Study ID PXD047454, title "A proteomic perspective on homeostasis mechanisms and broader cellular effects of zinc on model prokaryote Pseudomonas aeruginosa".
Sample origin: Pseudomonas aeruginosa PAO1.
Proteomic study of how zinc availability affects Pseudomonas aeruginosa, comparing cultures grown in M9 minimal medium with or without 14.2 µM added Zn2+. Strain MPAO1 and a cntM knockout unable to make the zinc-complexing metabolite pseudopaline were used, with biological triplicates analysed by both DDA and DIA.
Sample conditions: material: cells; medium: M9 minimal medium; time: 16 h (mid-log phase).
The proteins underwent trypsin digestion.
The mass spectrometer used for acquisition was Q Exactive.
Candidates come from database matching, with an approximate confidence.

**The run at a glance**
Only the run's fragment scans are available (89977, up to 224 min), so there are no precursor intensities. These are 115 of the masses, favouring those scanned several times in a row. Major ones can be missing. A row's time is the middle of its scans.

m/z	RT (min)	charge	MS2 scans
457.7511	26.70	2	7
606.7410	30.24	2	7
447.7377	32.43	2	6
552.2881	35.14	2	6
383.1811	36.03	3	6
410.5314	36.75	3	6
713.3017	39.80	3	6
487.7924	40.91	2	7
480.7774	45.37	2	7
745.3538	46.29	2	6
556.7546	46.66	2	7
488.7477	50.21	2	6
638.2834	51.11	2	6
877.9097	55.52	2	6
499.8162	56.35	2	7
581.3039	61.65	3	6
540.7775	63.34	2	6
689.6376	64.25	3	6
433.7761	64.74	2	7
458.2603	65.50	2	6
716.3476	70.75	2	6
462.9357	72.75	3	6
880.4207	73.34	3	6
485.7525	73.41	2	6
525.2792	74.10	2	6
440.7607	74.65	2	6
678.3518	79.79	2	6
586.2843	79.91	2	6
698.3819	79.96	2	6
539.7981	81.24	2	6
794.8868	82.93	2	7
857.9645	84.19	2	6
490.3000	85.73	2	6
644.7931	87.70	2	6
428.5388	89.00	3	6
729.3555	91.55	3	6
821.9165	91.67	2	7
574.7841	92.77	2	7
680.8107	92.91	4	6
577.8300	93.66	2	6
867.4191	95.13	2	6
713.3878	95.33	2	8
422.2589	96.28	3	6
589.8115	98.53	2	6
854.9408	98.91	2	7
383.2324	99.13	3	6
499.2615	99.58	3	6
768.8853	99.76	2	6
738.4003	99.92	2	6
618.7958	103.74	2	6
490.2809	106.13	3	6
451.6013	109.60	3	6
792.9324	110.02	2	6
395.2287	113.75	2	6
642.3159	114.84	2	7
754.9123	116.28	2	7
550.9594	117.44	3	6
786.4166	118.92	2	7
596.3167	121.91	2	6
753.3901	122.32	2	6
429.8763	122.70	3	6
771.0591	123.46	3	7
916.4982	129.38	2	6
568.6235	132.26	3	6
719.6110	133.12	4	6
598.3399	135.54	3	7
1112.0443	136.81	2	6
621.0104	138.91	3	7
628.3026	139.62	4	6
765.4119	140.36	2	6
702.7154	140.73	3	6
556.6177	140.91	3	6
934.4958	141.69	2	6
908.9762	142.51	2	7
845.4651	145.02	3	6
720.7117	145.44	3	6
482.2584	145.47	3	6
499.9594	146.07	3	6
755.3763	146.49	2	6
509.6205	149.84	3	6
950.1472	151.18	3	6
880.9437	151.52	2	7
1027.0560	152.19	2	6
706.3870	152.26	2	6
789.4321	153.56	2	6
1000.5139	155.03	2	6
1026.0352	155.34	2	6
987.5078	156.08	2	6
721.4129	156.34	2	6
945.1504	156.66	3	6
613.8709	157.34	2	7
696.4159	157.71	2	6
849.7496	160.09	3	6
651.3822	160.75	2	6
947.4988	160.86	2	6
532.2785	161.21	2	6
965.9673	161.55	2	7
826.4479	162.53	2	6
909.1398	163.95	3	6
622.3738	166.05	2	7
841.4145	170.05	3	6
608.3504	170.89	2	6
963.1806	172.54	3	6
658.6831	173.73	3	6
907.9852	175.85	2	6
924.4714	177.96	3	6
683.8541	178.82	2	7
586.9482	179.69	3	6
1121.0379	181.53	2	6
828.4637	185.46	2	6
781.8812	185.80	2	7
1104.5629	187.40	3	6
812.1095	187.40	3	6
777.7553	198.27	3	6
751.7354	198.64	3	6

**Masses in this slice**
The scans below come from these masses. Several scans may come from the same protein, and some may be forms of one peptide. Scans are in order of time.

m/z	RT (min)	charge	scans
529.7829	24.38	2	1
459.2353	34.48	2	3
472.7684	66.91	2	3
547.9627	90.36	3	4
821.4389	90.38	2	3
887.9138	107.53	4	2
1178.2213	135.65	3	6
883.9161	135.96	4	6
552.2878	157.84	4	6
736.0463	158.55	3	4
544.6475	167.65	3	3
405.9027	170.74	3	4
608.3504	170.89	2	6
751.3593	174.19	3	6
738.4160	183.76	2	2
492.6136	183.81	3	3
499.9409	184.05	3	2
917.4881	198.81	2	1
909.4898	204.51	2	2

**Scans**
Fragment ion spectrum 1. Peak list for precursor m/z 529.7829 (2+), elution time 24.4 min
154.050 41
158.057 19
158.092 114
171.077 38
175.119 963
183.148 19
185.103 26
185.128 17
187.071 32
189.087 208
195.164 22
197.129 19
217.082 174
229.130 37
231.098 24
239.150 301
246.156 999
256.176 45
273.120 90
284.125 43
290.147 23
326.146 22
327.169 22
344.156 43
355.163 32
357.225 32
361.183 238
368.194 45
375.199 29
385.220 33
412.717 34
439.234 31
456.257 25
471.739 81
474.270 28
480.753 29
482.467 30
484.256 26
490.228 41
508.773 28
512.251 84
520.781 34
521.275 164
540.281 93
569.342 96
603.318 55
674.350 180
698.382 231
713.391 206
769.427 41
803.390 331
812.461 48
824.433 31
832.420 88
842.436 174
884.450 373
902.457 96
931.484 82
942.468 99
Peptide call: VREALEADR [very strong, 99%]
From: Ribonuclease E (rne, Q9HZM8)
Labelled peaks: y1-NH3 158.09 | y1 175.12 | int AL 185.13 | int AD 187.07 | b2-NH3 239.15 | b2 256.18 | y2-NH3 273.12 | y2 290.15 | y3-NH3 344.16 | a3 357.23 | y3 361.18 | b3-NH3 368.19 | b3 385.22 | b4-NH3 439.23 | b4 456.26 | y8-NH3^2 471.74 | y4 490.23 | precursor-H2O^2 520.78 | precursor-NH3^2 521.28 | b5 569.34 | y5 603.32 | y6 674.35 | b6 698.38 | b7 769.43 | y7 803.39 | b8 884.45 | y8-NH3 942.47

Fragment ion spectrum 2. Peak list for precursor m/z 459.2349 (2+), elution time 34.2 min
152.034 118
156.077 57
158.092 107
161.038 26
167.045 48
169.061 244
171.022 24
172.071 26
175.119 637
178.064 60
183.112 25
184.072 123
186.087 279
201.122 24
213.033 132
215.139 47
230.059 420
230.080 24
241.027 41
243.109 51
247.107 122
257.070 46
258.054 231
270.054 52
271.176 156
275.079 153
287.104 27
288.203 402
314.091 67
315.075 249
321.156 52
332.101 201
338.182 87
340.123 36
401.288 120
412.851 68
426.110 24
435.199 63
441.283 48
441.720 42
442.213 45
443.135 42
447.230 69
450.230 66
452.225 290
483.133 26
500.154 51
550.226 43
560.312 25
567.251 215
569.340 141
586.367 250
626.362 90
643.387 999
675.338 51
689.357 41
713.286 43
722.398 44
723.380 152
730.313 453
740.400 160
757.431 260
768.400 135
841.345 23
Peptide call: C(cam)NGQGIIR [very strong, 99%]
From: Ribonuclease E (rne, Q9HZM8)
Labelled peaks: y1-NH3 158.09 | int NG 172.07 | y1 175.12 | int GQ 186.09 | int GQG 243.11 | b2-H2O 257.07 | b2-NH3 258.05 | y2-NH3 271.18 | b2 275.08 | y2 288.20 | b3-H2O 314.09 | b3-NH3 315.08 | b3 332.10 | y3 401.29 | y4-NH3 441.28 | b4-NH3 443.14 | precursor-H2O^2 450.23 | b5-NH3 500.15 | y5-NH3 569.34 | y5 586.37 | y6-NH3 626.36 | y6 643.39 | y7-NH3 740.40 | y7 757.43

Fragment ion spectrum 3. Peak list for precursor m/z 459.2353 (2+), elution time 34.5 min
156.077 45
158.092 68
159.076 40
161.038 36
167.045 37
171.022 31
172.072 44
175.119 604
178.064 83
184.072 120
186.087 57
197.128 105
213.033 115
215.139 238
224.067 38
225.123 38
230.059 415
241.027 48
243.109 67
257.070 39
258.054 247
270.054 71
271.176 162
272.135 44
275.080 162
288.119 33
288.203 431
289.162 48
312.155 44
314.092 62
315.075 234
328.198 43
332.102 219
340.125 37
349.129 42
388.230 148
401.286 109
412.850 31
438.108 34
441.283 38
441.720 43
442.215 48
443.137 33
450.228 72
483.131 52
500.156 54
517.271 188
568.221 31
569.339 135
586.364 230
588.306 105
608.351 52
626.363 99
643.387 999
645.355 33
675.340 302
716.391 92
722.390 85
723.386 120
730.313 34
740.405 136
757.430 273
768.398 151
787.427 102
Same precursor as scan 2 and at about the same time. Recurring here: scan 2's b2, b3, y1, y2, y3, y5, y6 and y7.
Peptide call: C(cam)NGQGIIR [very strong, 99%]
From: Ribonuclease E (rne, Q9HZM8)
Labelled peaks: y1-NH3 158.09 | int NG 172.07 | y1 175.12 | int GQ 186.09 | int GQG 243.11 | b2-H2O 257.07 | b2-NH3 258.05 | y2-NH3 271.18 | b2 275.08 | y2 288.20 | b3-H2O 314.09 | b3-NH3 315.08 | b3 332.10 | y3 401.29 | y4-NH3 441.28 | b4-NH3 443.14 | precursor-H2O^2 450.23 | b5-NH3 500.16 | y5-NH3 569.34 | y5 586.36 | y6-NH3 626.36 | y6 643.39 | y7-NH3 740.41 | y7 757.43

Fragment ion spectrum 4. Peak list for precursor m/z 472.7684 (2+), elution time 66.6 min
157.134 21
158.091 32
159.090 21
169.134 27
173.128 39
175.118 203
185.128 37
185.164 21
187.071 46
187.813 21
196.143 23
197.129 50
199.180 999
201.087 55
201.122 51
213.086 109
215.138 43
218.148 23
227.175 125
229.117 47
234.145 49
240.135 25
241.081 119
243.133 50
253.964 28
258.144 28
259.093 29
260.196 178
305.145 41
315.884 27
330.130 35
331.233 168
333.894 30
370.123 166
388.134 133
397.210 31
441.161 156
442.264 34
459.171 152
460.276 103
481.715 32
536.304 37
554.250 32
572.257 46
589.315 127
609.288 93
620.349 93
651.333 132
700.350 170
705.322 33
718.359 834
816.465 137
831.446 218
Peptide call: LIEEEALK [very strong, 99%]
From: Ribonuclease E (rne, Q9HZM8)
Labelled peaks: int AL-CO 157.13 | int AL 185.13 | a2 199.18 | int EA 201.09 | int IE-CO 215.14 | b2 227.18 | int EE-H2O 241.08 | int IE 243.13 | int EE 259.09 | y2 260.20 | int EEA 330.13 | y3 331.23 | int EEE-H2O 370.12 | int EEE 388.13 | y4-H2O 442.26 | int EEEA 459.17 | y4 460.28 | y5 589.32 | y6-H2O 700.35 | y6 718.36 | y7 831.45

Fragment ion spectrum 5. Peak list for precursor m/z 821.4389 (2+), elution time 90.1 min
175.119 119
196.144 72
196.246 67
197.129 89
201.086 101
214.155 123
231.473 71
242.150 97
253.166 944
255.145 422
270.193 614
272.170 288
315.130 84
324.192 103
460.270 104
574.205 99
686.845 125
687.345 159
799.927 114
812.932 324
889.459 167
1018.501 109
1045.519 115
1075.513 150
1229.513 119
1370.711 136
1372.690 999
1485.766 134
Peptide call: LRPSLGETSGIVC(cam)PR [strong, 90%]
From: Ribonuclease E (rne, Q9HZM8)
Labelled peaks: y1 175.12 | b2-NH3 253.17 | y2-NH3 255.15 | b2 270.19 | y2 272.17 | y13^2 686.85 | y13^2 M+1 687.35 | precursor-NH3^2 812.93 | y8 889.46 | y9 1018.50 | y10 1075.51 | b13 1370.71 | y13 1372.69

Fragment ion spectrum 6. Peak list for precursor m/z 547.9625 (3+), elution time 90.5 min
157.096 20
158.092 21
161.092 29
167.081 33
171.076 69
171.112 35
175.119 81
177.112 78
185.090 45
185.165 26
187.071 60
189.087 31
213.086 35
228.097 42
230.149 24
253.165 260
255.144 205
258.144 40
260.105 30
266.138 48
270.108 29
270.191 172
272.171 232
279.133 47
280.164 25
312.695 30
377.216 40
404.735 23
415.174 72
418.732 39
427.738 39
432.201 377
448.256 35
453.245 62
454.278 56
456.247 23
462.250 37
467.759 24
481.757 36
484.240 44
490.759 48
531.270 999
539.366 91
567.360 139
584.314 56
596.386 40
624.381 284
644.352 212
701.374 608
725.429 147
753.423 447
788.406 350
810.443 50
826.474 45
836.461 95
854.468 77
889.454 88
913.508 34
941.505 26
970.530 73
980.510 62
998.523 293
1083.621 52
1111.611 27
Same neutral mass as scan 5, in a different charge state and at about the same time. Shared peaks include scan 5's b2, y1, y2 and y8.
Peptide call: LRPSLGETSGIVC(cam)PR [very strong, 99%]
From: Ribonuclease E (rne, Q9HZM8)
Labelled peaks: int PS-CO 157.10 | y1-NH3 158.09 | int TS-CO 161.09 | int PS-H2O 167.08 | int TS-H2O 171.08 | int LG 171.11 | y1 175.12 | int PS 185.09 | int GE 187.07 | int TS 189.09 | b2-NH3 253.17 | y2-NH3 255.14 | int SLG 258.14 | int VC(cam) 260.11 | y4^2 266.14 | b2 270.19 | y2 272.17 | b6^2 312.70 | b7^2 377.22 | y3-NH3 415.17 | b8-H2O^2 418.73 | b8^2 427.74 | y3 432.20 | b4 454.28 | b9-H2O^2 462.25 | int PSLGE 484.24 | b10-H2O^2 490.76 | y4 531.27 | a5 539.37 | b5 567.36 | a6 596.39 | b6 624.38 | y5 644.35 | y6 701.37 | a7 725.43 | b7 753.42 | y7 788.41 | a8 826.47 | b8-H2O 836.46 | b8 854.47 | y8 889.45 | a9 913.51 | b9 941.51 | a10 970.53 | b10-H2O 980.51 | b10 998.52 | b11 1111.61

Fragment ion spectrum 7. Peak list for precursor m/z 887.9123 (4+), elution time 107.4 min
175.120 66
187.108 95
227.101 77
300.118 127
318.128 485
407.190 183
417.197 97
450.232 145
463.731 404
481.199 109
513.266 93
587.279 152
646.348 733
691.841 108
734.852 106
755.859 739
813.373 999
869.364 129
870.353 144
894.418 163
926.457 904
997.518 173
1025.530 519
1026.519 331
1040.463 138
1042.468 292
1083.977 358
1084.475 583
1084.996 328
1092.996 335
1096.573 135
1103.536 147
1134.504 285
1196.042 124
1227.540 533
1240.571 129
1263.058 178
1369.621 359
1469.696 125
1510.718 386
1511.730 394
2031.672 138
Peptide call: LRDDSPELVAGQTSYEM(ox)ATVEHEEAQPVSSTR [very strong, 99%]
From: Ribonuclease E (rne, Q9HZM8)
Labelled peaks: y1 175.12 | int VS 187.11 | int PE 227.10 | int DSP 300.12 | b7^2 407.19 | y4 450.23 | b8^2 463.73 | b9^2 513.27 | b5 587.28 | y6 646.35 | b13^2 691.84 | y13^2 734.85 | b7 813.37 | y16^2 894.42 | b8 926.46 | b9 1025.53 | y18^2 1040.46 | y19^2 1083.98 | y19^2 M+1 1084.48 | b10 1096.57 | y10 1103.54 | y20^2 1134.50 | y11 1240.57 | y12 1369.62 | b14 1469.70

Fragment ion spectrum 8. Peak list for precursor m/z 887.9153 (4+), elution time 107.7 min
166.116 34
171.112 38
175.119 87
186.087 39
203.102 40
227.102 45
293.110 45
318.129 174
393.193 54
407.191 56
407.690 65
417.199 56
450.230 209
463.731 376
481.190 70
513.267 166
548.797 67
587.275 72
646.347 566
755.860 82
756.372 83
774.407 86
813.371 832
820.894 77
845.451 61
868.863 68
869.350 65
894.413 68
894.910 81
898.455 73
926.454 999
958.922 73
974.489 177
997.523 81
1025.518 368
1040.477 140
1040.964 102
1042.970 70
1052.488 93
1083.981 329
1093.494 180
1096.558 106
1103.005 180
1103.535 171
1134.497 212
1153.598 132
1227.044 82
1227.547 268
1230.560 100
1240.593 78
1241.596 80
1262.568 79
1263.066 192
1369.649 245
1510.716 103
The same precursor as scan 7 and at about the same time. Shared peaks include that scan's y6, y10, y11, y12, y16^2, y18^2, y19^2 and y20^2.
Peptide call: LRDDSPELVAGQTSYEM(ox)ATVEHEEAQPVSSTR [very strong, 99%]
From: Ribonuclease E (rne, Q9HZM8)
Labelled peaks: int VA 171.11 | y1 175.12 | int GQ 186.09 | int PE 227.10 | int YE 293.11 | b7^2 407.19 | y4 450.23 | b8^2 463.73 | int TSYE 481.19 | b9^2 513.27 | b5 587.28 | y6 646.35 | y7 774.41 | b7 813.37 | y15^2 820.89 | y8 845.45 | y16^2 894.41 | y16^2 M+1 894.91 | a8 898.46 | b8 926.45 | y17^2 958.92 | y9 974.49 | a9 997.52 | b9 1025.52 | y18^2 1040.48 | b19^2 1040.96 | y19^2 1083.98 | b10 1096.56 | y10 1103.54 | y20^2 1134.50 | b11 1153.60 | y22^2 1227.04 | y23-CH4SO^2 1230.56 | y11 1240.59 | y11 M+1 1241.60 | y23^2 1262.57 | y23^2 M+1 1263.07 | y12 1369.65

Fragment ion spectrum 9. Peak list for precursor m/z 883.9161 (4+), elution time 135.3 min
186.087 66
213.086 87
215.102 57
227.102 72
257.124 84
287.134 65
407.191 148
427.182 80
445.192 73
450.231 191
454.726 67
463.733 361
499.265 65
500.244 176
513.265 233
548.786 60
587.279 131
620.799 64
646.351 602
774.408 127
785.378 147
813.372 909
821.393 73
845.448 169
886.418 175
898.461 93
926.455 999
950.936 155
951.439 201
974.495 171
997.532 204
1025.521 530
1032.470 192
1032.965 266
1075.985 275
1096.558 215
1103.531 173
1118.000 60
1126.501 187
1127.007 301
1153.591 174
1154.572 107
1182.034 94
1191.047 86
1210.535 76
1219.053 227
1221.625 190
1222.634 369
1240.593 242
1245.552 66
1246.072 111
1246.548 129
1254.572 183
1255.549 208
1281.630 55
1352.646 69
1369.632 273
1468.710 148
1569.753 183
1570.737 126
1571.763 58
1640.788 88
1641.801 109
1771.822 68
Compared with scan 7, this peptide measures about 15.98 Da lighter. The peaks in common include that scan's b9, b9^2, b10, y4, y6, y10, y11 and y12. Shifted by that mass, divided by the ion's charge: that scan's y16^2 to 886.42, y18^2 to 1032.47, y19^2 to 1075.99, y20^2 to 1126.50.
Peptide call: LRDDSPELVAGQTSYEMATVEHEEAQPVSSTR [very strong, 99%]
From: Ribonuclease E (rne, Q9HZM8)
Labelled peaks: int GQ 186.09 | int PE 227.10 | int AGQ 257.12 | int GQT 287.13 | b7^2 407.19 | y4 450.23 | b8-H2O^2 454.73 | b8^2 463.73 | b4 500.24 | b9^2 513.27 | b10^2 548.79 | b5 587.28 | y11^2 620.80 | y6 646.35 | y7 774.41 | y14^2 785.38 | b7 813.37 | y8 845.45 | y16^2 886.42 | a8 898.46 | b8 926.46 | y17^2 950.94 | y17^2 M+1 951.44 | y9 974.50 | a9 997.53 | b9 1025.52 | y18^2 1032.47 | y18^2 M+1 1032.97 | y19^2 1075.99 | b10 1096.56 | y10 1103.53 | y20-NH3^2 1118.00 | y20^2 1126.50 | y20^2 M+1 1127.01 | b11 1153.59 | y21-NH3^2 1182.03 | y22-NH3^2 1210.54 | y22^2 1219.05 | y11 1240.59 | y23-H2O^2 1245.55 | y23-NH3^2 1246.07 | y23^2 1254.57 | b12 1281.63 | y12 1369.63 | y13 1468.71 | y14 1569.75 | y15 1640.79 | y15 M+1 1641.80 | y16 1771.82

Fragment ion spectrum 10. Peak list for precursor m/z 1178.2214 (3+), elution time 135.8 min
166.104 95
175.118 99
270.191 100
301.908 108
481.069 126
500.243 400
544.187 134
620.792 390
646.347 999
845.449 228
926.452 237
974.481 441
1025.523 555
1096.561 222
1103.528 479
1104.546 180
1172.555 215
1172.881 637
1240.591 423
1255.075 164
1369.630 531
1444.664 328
The same neutral mass as scan 9, in a different charge state and at about the same time. Shared peaks include that scan's b10, y6, y8, y9, y10, y11, y11^2 and y12.
Peptide call: LRDDSPELVAGQTSYEMATVEHEEAQPVSSTR [strong, 90%]
From: Ribonuclease E (rne, Q9HZM8)
Labelled peaks: y1 175.12 | b2 270.19 | b4 500.24 | y11^2 620.79 | y6 646.35 | y8 845.45 | b8 926.45 | y9 974.48 | b9 1025.52 | b10 1096.56 | y10 1103.53 | precursor-NH3^3 1172.56 | precursor-NH3^3 M+1 1172.88 | y11 1240.59 | y12 1369.63

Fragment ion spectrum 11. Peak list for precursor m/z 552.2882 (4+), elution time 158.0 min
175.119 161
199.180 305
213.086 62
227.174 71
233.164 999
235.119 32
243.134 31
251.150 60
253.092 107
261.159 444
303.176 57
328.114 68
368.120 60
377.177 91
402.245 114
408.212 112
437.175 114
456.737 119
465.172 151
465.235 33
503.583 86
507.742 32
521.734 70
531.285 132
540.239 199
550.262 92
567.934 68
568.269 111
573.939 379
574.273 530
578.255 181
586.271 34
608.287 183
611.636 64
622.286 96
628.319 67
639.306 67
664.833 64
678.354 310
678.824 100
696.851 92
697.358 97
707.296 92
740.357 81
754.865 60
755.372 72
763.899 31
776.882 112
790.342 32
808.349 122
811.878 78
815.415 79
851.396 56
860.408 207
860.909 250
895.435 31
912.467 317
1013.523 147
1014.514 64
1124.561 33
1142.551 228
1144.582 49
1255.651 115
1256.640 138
Peptide call: IFILPDDHLETPHFEVQR [very strong, 99%]
From: Ribonuclease E (rne, Q9HZM8)
Labelled peaks: y1 175.12 | int IL-CO 199.18 | int PD 213.09 | int IL 227.17 | a2 233.16 | int PH 235.12 | int LE 243.13 | int HL 251.15 | int DH 253.09 | b2 261.16 | y2 303.18 | int PDD 328.11 | int DDH 368.12 | y3 402.25 | y6^2 408.21 | y7^2 456.74 | int PDDH 465.17 | y4 531.29 | y14^3 573.94 | y14^3 M+1 574.27 | int PDDHL 578.26 | y15^3 611.64 | y10^2 628.32 | y5 678.35 | y11^2 696.85 | y11^2 M+1 697.36 | int PDDHLE 707.30 | y13^2 811.88 | y6 815.42 | y14-H2O^2 851.40 | y14^2 860.41 | y14^2 M+1 860.91 | y7-NH3 895.44 | y7 912.47 | y8 1013.52 | y9-H2O 1124.56 | y9 1142.55 | y10 1255.65

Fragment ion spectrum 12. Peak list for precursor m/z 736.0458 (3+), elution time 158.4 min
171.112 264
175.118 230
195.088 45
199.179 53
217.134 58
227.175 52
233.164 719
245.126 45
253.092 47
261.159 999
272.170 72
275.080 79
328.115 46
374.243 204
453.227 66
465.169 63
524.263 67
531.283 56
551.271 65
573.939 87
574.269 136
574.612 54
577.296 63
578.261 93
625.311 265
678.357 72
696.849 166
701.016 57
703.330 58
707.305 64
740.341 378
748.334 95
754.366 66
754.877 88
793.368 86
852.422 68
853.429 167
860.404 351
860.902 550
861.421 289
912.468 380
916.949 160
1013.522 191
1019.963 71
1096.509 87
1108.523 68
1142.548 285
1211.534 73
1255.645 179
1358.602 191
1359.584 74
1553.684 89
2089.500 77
The same neutral mass as scan 11, in a different charge state and at about the same time. Shared peaks include that scan's y4, y5, y7, y8, y9, y10, y11^2 and y14^2.
Peptide call: IFILPDDHLETPHFEVQR [very strong, 99%]
From: Ribonuclease E (rne, Q9HZM8)
Labelled peaks: y1 175.12 | int IL-CO 199.18 | int IL 227.18 | a2 233.16 | int DH 253.09 | b2 261.16 | int PDD 328.12 | b3 374.24 | int PDDH 465.17 | y4 531.28 | y5 678.36 | y11^2 696.85 | y12^2 754.37 | y14^2 860.40 | y14^2 M+1 860.90 | y7 912.47 | y15^2 916.95 | y8 1013.52 | y9 1142.55 | y10 1255.65
Apparently also in the isolation window: AVVC(cam)NIGHFDNEIDTAFMR [z=3] - b2 171.11 | y3 453.23 | y4 524.26 | y5 625.31 | y6 740.34 | y9 1096.51 | y10 1211.53 | y11 1358.60

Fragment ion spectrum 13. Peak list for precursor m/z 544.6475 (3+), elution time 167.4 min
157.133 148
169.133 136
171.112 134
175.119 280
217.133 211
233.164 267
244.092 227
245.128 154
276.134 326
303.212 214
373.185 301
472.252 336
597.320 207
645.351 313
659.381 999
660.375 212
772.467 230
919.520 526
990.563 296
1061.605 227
Peptide call: VPFQVAAFLLNEKR [very strong, 99%]
From: Ribonuclease E (rne, Q9HZM8)
Labelled peaks: a2 169.13 | int VA 171.11 | y1 175.12 | int PF-CO 217.13 | int NE 244.09 | int PF 245.13 | int FQ 276.13 | y2 303.21 | int PFQ 373.19 | b4 472.25 | y5 659.38 | y6 772.47 | y7 919.52 | y8 990.56 | y9 1061.61

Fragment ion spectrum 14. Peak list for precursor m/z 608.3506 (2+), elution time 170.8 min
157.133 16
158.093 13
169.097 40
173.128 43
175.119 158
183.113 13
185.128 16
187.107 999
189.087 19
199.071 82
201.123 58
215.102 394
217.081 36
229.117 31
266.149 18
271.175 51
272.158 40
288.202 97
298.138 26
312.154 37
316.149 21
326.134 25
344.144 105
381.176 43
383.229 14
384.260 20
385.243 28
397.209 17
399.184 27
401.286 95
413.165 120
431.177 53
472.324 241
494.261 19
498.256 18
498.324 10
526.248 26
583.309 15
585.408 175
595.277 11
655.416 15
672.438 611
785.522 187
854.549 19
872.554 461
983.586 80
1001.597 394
Peptide call: DVESLSLAILR [very strong, 99%]
From: Ribonuclease E (rne, Q9HZM8)
Labelled peaks: int LA-CO 157.13 | y1-NH3 158.09 | int SL-CO 173.13 | y1 175.12 | int SL-H2O 183.11 | int LA 185.13 | a2 187.11 | int ES-CO 189.09 | int ES-H2O 199.07 | int SL 201.12 | b2 215.10 | int ES 217.08 | int VE 229.12 | y2-NH3 271.18 | int SLA 272.16 | y2 288.20 | a3 316.15 | b3-H2O 326.13 | b3 344.14 | y3-NH3 384.26 | int LSLA 385.24 | y3 401.29 | b4-H2O 413.17 | b4 431.18 | y4 472.32 | b5-H2O 526.25 | y5 585.41 | y6-NH3 655.42 | y6 672.44 | y7 785.52 | y8-H2O 854.55 | y8 872.55 | y9-H2O 983.59 | y9 1001.60

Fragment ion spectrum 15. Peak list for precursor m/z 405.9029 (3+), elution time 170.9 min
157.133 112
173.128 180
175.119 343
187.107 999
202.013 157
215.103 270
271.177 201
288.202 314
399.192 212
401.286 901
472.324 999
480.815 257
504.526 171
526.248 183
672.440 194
Same neutral mass as scan 14, in a different charge state and at about the same time. The peaks in common include scan 14's b2, y1, y2, y3, y4 and y6.
Peptide call: DVESLSLAILR [very strong, 99%]
From: Ribonuclease E (rne, Q9HZM8)
Labelled peaks: y1 175.12 | a2 187.11 | b2 215.10 | y2-NH3 271.18 | y2 288.20 | y3 401.29 | y4 472.32 | b5-H2O 526.25 | y6 672.44

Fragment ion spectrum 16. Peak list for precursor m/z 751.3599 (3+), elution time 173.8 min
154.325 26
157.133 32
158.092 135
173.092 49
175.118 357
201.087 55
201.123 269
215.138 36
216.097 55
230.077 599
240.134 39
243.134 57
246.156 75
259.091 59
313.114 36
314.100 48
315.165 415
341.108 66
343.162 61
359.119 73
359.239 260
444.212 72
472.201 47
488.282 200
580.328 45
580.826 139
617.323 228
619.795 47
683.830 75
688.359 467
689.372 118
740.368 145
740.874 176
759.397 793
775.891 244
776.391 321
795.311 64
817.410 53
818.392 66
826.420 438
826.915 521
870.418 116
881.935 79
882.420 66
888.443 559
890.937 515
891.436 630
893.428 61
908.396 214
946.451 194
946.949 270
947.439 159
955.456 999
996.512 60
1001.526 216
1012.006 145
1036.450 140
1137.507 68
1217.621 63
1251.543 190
Peptide call: no reliable match

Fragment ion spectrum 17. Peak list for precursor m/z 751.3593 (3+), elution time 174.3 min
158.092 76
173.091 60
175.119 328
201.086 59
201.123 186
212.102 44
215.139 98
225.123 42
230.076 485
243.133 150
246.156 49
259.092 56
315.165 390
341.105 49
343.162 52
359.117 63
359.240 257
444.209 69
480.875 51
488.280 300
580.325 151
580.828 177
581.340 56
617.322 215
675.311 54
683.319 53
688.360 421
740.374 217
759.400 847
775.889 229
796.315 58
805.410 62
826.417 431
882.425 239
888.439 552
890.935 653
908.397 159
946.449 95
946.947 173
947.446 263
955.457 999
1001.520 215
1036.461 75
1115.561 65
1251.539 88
Peptide call: not identified

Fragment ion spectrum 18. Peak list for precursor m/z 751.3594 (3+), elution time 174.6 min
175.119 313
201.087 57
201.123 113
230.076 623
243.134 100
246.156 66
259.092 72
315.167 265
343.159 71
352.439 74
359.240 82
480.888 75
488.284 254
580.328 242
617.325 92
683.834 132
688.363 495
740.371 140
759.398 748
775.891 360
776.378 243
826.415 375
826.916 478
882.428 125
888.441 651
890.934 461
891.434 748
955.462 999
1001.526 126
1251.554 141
Peptide call: no peptide assigned

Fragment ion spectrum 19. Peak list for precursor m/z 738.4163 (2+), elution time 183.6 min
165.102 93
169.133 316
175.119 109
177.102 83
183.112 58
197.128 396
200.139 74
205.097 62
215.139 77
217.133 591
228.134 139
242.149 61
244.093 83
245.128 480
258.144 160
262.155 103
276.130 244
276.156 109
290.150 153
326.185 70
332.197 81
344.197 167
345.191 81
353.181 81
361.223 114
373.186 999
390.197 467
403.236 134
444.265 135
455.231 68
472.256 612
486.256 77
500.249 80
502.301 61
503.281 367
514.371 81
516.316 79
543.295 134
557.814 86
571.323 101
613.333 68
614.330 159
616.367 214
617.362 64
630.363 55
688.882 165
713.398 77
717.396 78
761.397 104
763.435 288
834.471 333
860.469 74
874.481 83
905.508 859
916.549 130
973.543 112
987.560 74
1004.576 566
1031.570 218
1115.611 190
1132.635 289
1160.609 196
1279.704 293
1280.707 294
Compared with scan 13, the neutral mass is about 156.10 Da lighter. Shared peaks include scan 13's b4. Moved by the same mass: scan 13's y5 to 503.28 (y4 here), y6 to 616.37 (y5 here), y7 to 763.44 (y6 here), y8 to 834.47 (y7 here), y9 to 905.51 (y8 here).
Peptide call: VPFQVAAFLLNEK [very strong, 99%]
From: Ribonuclease E (rne, Q9HZM8)
Labelled peaks: a2 169.13 | b2 197.13 | int QV-CO 200.14 | int PF-CO 217.13 | int QV 228.13 | int VAA 242.15 | int NE 244.09 | int PF 245.13 | y2-H2O 258.14 | y2 276.16 | int AAF 290.15 | b3-H2O 326.19 | int AFL 332.20 | b3 344.20 | int PFQ 373.19 | y3 390.20 | int AAFL 403.24 | b4-NH3 455.23 | b4 472.26 | y4-NH3 486.26 | y4 503.28 | int PFQVA 543.30 | y10-H2O^2 557.81 | b5 571.32 | int PFQVAA 614.33 | y5 616.37 | y12^2 688.88 | b7 713.40 | y6 763.44 | y7 834.47 | b8 860.47 | y8 905.51 | b9 973.54 | y9 1004.58 | y10-NH3 1115.61 | y10 1132.64 | y11 1279.70 | y11 M+1 1280.71
Apparently also in the isolation window: GFIEDSSLDLLLR [z=2] - y1 175.12 | b2 205.10 | y4 514.37 | y8 916.55 | y9 1031.57 | y10 1160.61

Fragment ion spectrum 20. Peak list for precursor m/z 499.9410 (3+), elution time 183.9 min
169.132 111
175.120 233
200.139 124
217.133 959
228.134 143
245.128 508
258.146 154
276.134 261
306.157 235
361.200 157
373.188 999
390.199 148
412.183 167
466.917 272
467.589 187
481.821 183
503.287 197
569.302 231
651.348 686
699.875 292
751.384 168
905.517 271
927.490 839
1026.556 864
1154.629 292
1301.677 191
Compared with scan 19, the neutral mass is about 21.98 Da heavier. Moved by the same mass: that scan's y3 to 412.18, y8 to 927.49, y9 to 1026.56, y10 to 1154.63, y11 to 1301.68.
Peptide call: VPFQVAAFLLNEK, carrying a sodium ion in place of a proton (+21.982 Da) at an undetermined site [strong, 90%]
From: Ribonuclease E (rne, Q9HZM8)
Labelled peaks: a2 169.13 | int QV-CO 200.14 | int PF-CO 217.13 | int QV 228.13 | int PF 245.13 | int FQ 276.13 | int PFQ 373.19 | y3 412.18 | y12^3 466.92 | y10-NH3^2 569.30 | y11^2 651.35 | y12^2 699.88 | y8 927.49 | y9 1026.56 | y10 1154.63 | y11 1301.68

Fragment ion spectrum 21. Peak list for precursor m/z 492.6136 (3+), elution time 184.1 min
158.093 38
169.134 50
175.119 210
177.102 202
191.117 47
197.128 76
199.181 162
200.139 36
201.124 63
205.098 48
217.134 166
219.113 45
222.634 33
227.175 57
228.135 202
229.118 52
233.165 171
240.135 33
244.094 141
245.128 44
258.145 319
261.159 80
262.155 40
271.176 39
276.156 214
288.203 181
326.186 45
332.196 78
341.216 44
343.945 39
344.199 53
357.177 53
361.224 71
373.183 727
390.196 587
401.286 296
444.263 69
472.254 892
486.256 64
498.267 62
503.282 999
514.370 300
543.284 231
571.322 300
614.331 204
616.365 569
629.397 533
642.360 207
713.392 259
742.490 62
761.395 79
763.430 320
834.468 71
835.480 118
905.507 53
The same neutral mass as scan 19, in a different charge state and at about the same time. Shared peaks include that scan's b7, y2, y3, y4, y5, y6, y7 and y8.
Peptide call: VPFQVAAFLLNEK [very strong, 99%]
From: Ribonuclease E (rne, Q9HZM8)
Labelled peaks: a2 169.13 | int AF-CO 191.12 | b2 197.13 | int LL-CO 199.18 | int QV-CO 200.14 | int PF-CO 217.13 | int AF 219.11 | int LL 227.18 | int QV 228.14 | int FL-CO 233.17 | int NE 244.09 | int PF 245.13 | y2-H2O 258.15 | int FL 261.16 | y2 276.16 | b3-H2O 326.19 | int AFL 332.20 | int LLN 341.22 | b3 344.20 | int LNE 357.18 | int PFQ 373.18 | y3 390.20 | b4 472.25 | y4-NH3 486.26 | y4 503.28 | b5 571.32 | int PFQVAA 614.33 | y5 616.37 | b6 642.36 | b7 713.39 | y6 763.43 | y7 834.47 | y8 905.51

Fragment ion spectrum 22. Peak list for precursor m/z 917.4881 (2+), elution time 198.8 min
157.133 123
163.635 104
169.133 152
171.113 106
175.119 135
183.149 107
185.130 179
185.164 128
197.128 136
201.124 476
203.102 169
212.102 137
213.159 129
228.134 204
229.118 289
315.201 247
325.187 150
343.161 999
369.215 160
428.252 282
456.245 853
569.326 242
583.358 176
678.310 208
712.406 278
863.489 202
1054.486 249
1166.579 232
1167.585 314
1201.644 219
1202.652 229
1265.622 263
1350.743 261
Peptide call: DIGGLIVIDFIDM(ox)TPAK [strong, 90%]
From: Ribonuclease E (rne, Q9HZM8)
Labelled peaks: int IG 171.11 | int IV-CO 185.16 | a2 201.12 | int IV 213.16 | int IGG 228.13 | b2 229.12 | y3 315.20 | b4 343.16 | a5 428.25 | b5 456.25 | b6 569.33 | y6 678.31 | y10 1166.58 | y10 M+1 1167.59 | y11-CH4SO 1201.64 | y11-CH4SO M+1 1202.65

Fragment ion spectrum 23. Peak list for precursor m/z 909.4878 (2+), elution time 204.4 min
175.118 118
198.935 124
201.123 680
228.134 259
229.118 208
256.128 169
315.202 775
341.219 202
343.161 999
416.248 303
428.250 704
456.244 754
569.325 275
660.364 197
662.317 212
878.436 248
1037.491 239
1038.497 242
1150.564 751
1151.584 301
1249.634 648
Against scan 22, the neutral mass is about 16.00 Da lighter. The peaks in common include scan 22's b2, b4, b5, b6 and y3. Moved by the same mass: scan 22's y6 to 662.32, y10 to 1150.56.
Peptide call: DIGGLIVIDFIDMTPAK [very strong, 99%]
From: Ribonuclease E (rne, Q9HZM8)
Labelled peaks: a2 201.12 | int IGG 228.13 | b2 229.12 | y3 315.20 | int IGGL 341.22 | b4 343.16 | y4 416.25 | a5 428.25 | b5 456.24 | b6 569.33 | y6 662.32 | y9 1037.49 | y9 M+1 1038.50 | y10 1150.56 | y11 1249.63

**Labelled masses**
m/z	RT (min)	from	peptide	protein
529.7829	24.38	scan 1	VREALEADR	rne
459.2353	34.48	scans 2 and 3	C(cam)NGQGIIR	rne
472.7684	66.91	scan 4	LIEEEALK	rne
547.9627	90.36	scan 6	LRPSLGETSGIVC(cam)PR	rne
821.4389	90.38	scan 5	LRPSLGETSGIVC(cam)PR	rne
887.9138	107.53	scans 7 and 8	LRDDSPELVAGQTSYEM(ox)ATVEHEEAQPVSSTR	rne
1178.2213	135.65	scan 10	LRDDSPELVAGQTSYEMATVEHEEAQPVSSTR	rne
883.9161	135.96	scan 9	LRDDSPELVAGQTSYEMATVEHEEAQPVSSTR	rne
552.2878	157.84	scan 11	IFILPDDHLETPHFEVQR	rne
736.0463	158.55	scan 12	IFILPDDHLETPHFEVQR	rne
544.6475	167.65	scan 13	VPFQVAAFLLNEKR	rne
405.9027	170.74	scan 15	DVESLSLAILR	rne
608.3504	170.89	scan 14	DVESLSLAILR	rne
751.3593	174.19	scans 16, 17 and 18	not assigned	-
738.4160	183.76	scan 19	VPFQVAAFLLNEK	rne
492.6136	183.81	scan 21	VPFQVAAFLLNEK	rne
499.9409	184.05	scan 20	VPFQVAAFLLNEK and a sodium ion in place of a proton (+21.982 Da), position not fixed by the fragments	rne
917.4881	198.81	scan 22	DIGGLIVIDFIDM(ox)TPAK	rne
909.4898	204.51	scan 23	DIGGLIVIDFIDMTPAK	rne

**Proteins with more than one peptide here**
- Scans 1, 2, 3, 4, 5, 6, 7, 8, 9, 10, 11, 12, 13, 14, 15, 19, 20, 21, 22 and 23: 10 peptides of Ribonuclease E (rne, Q9HZM8). These scans cover residues 335-351, 360-368, 389-430, 440-453 and 467-516 of its 1057 residues.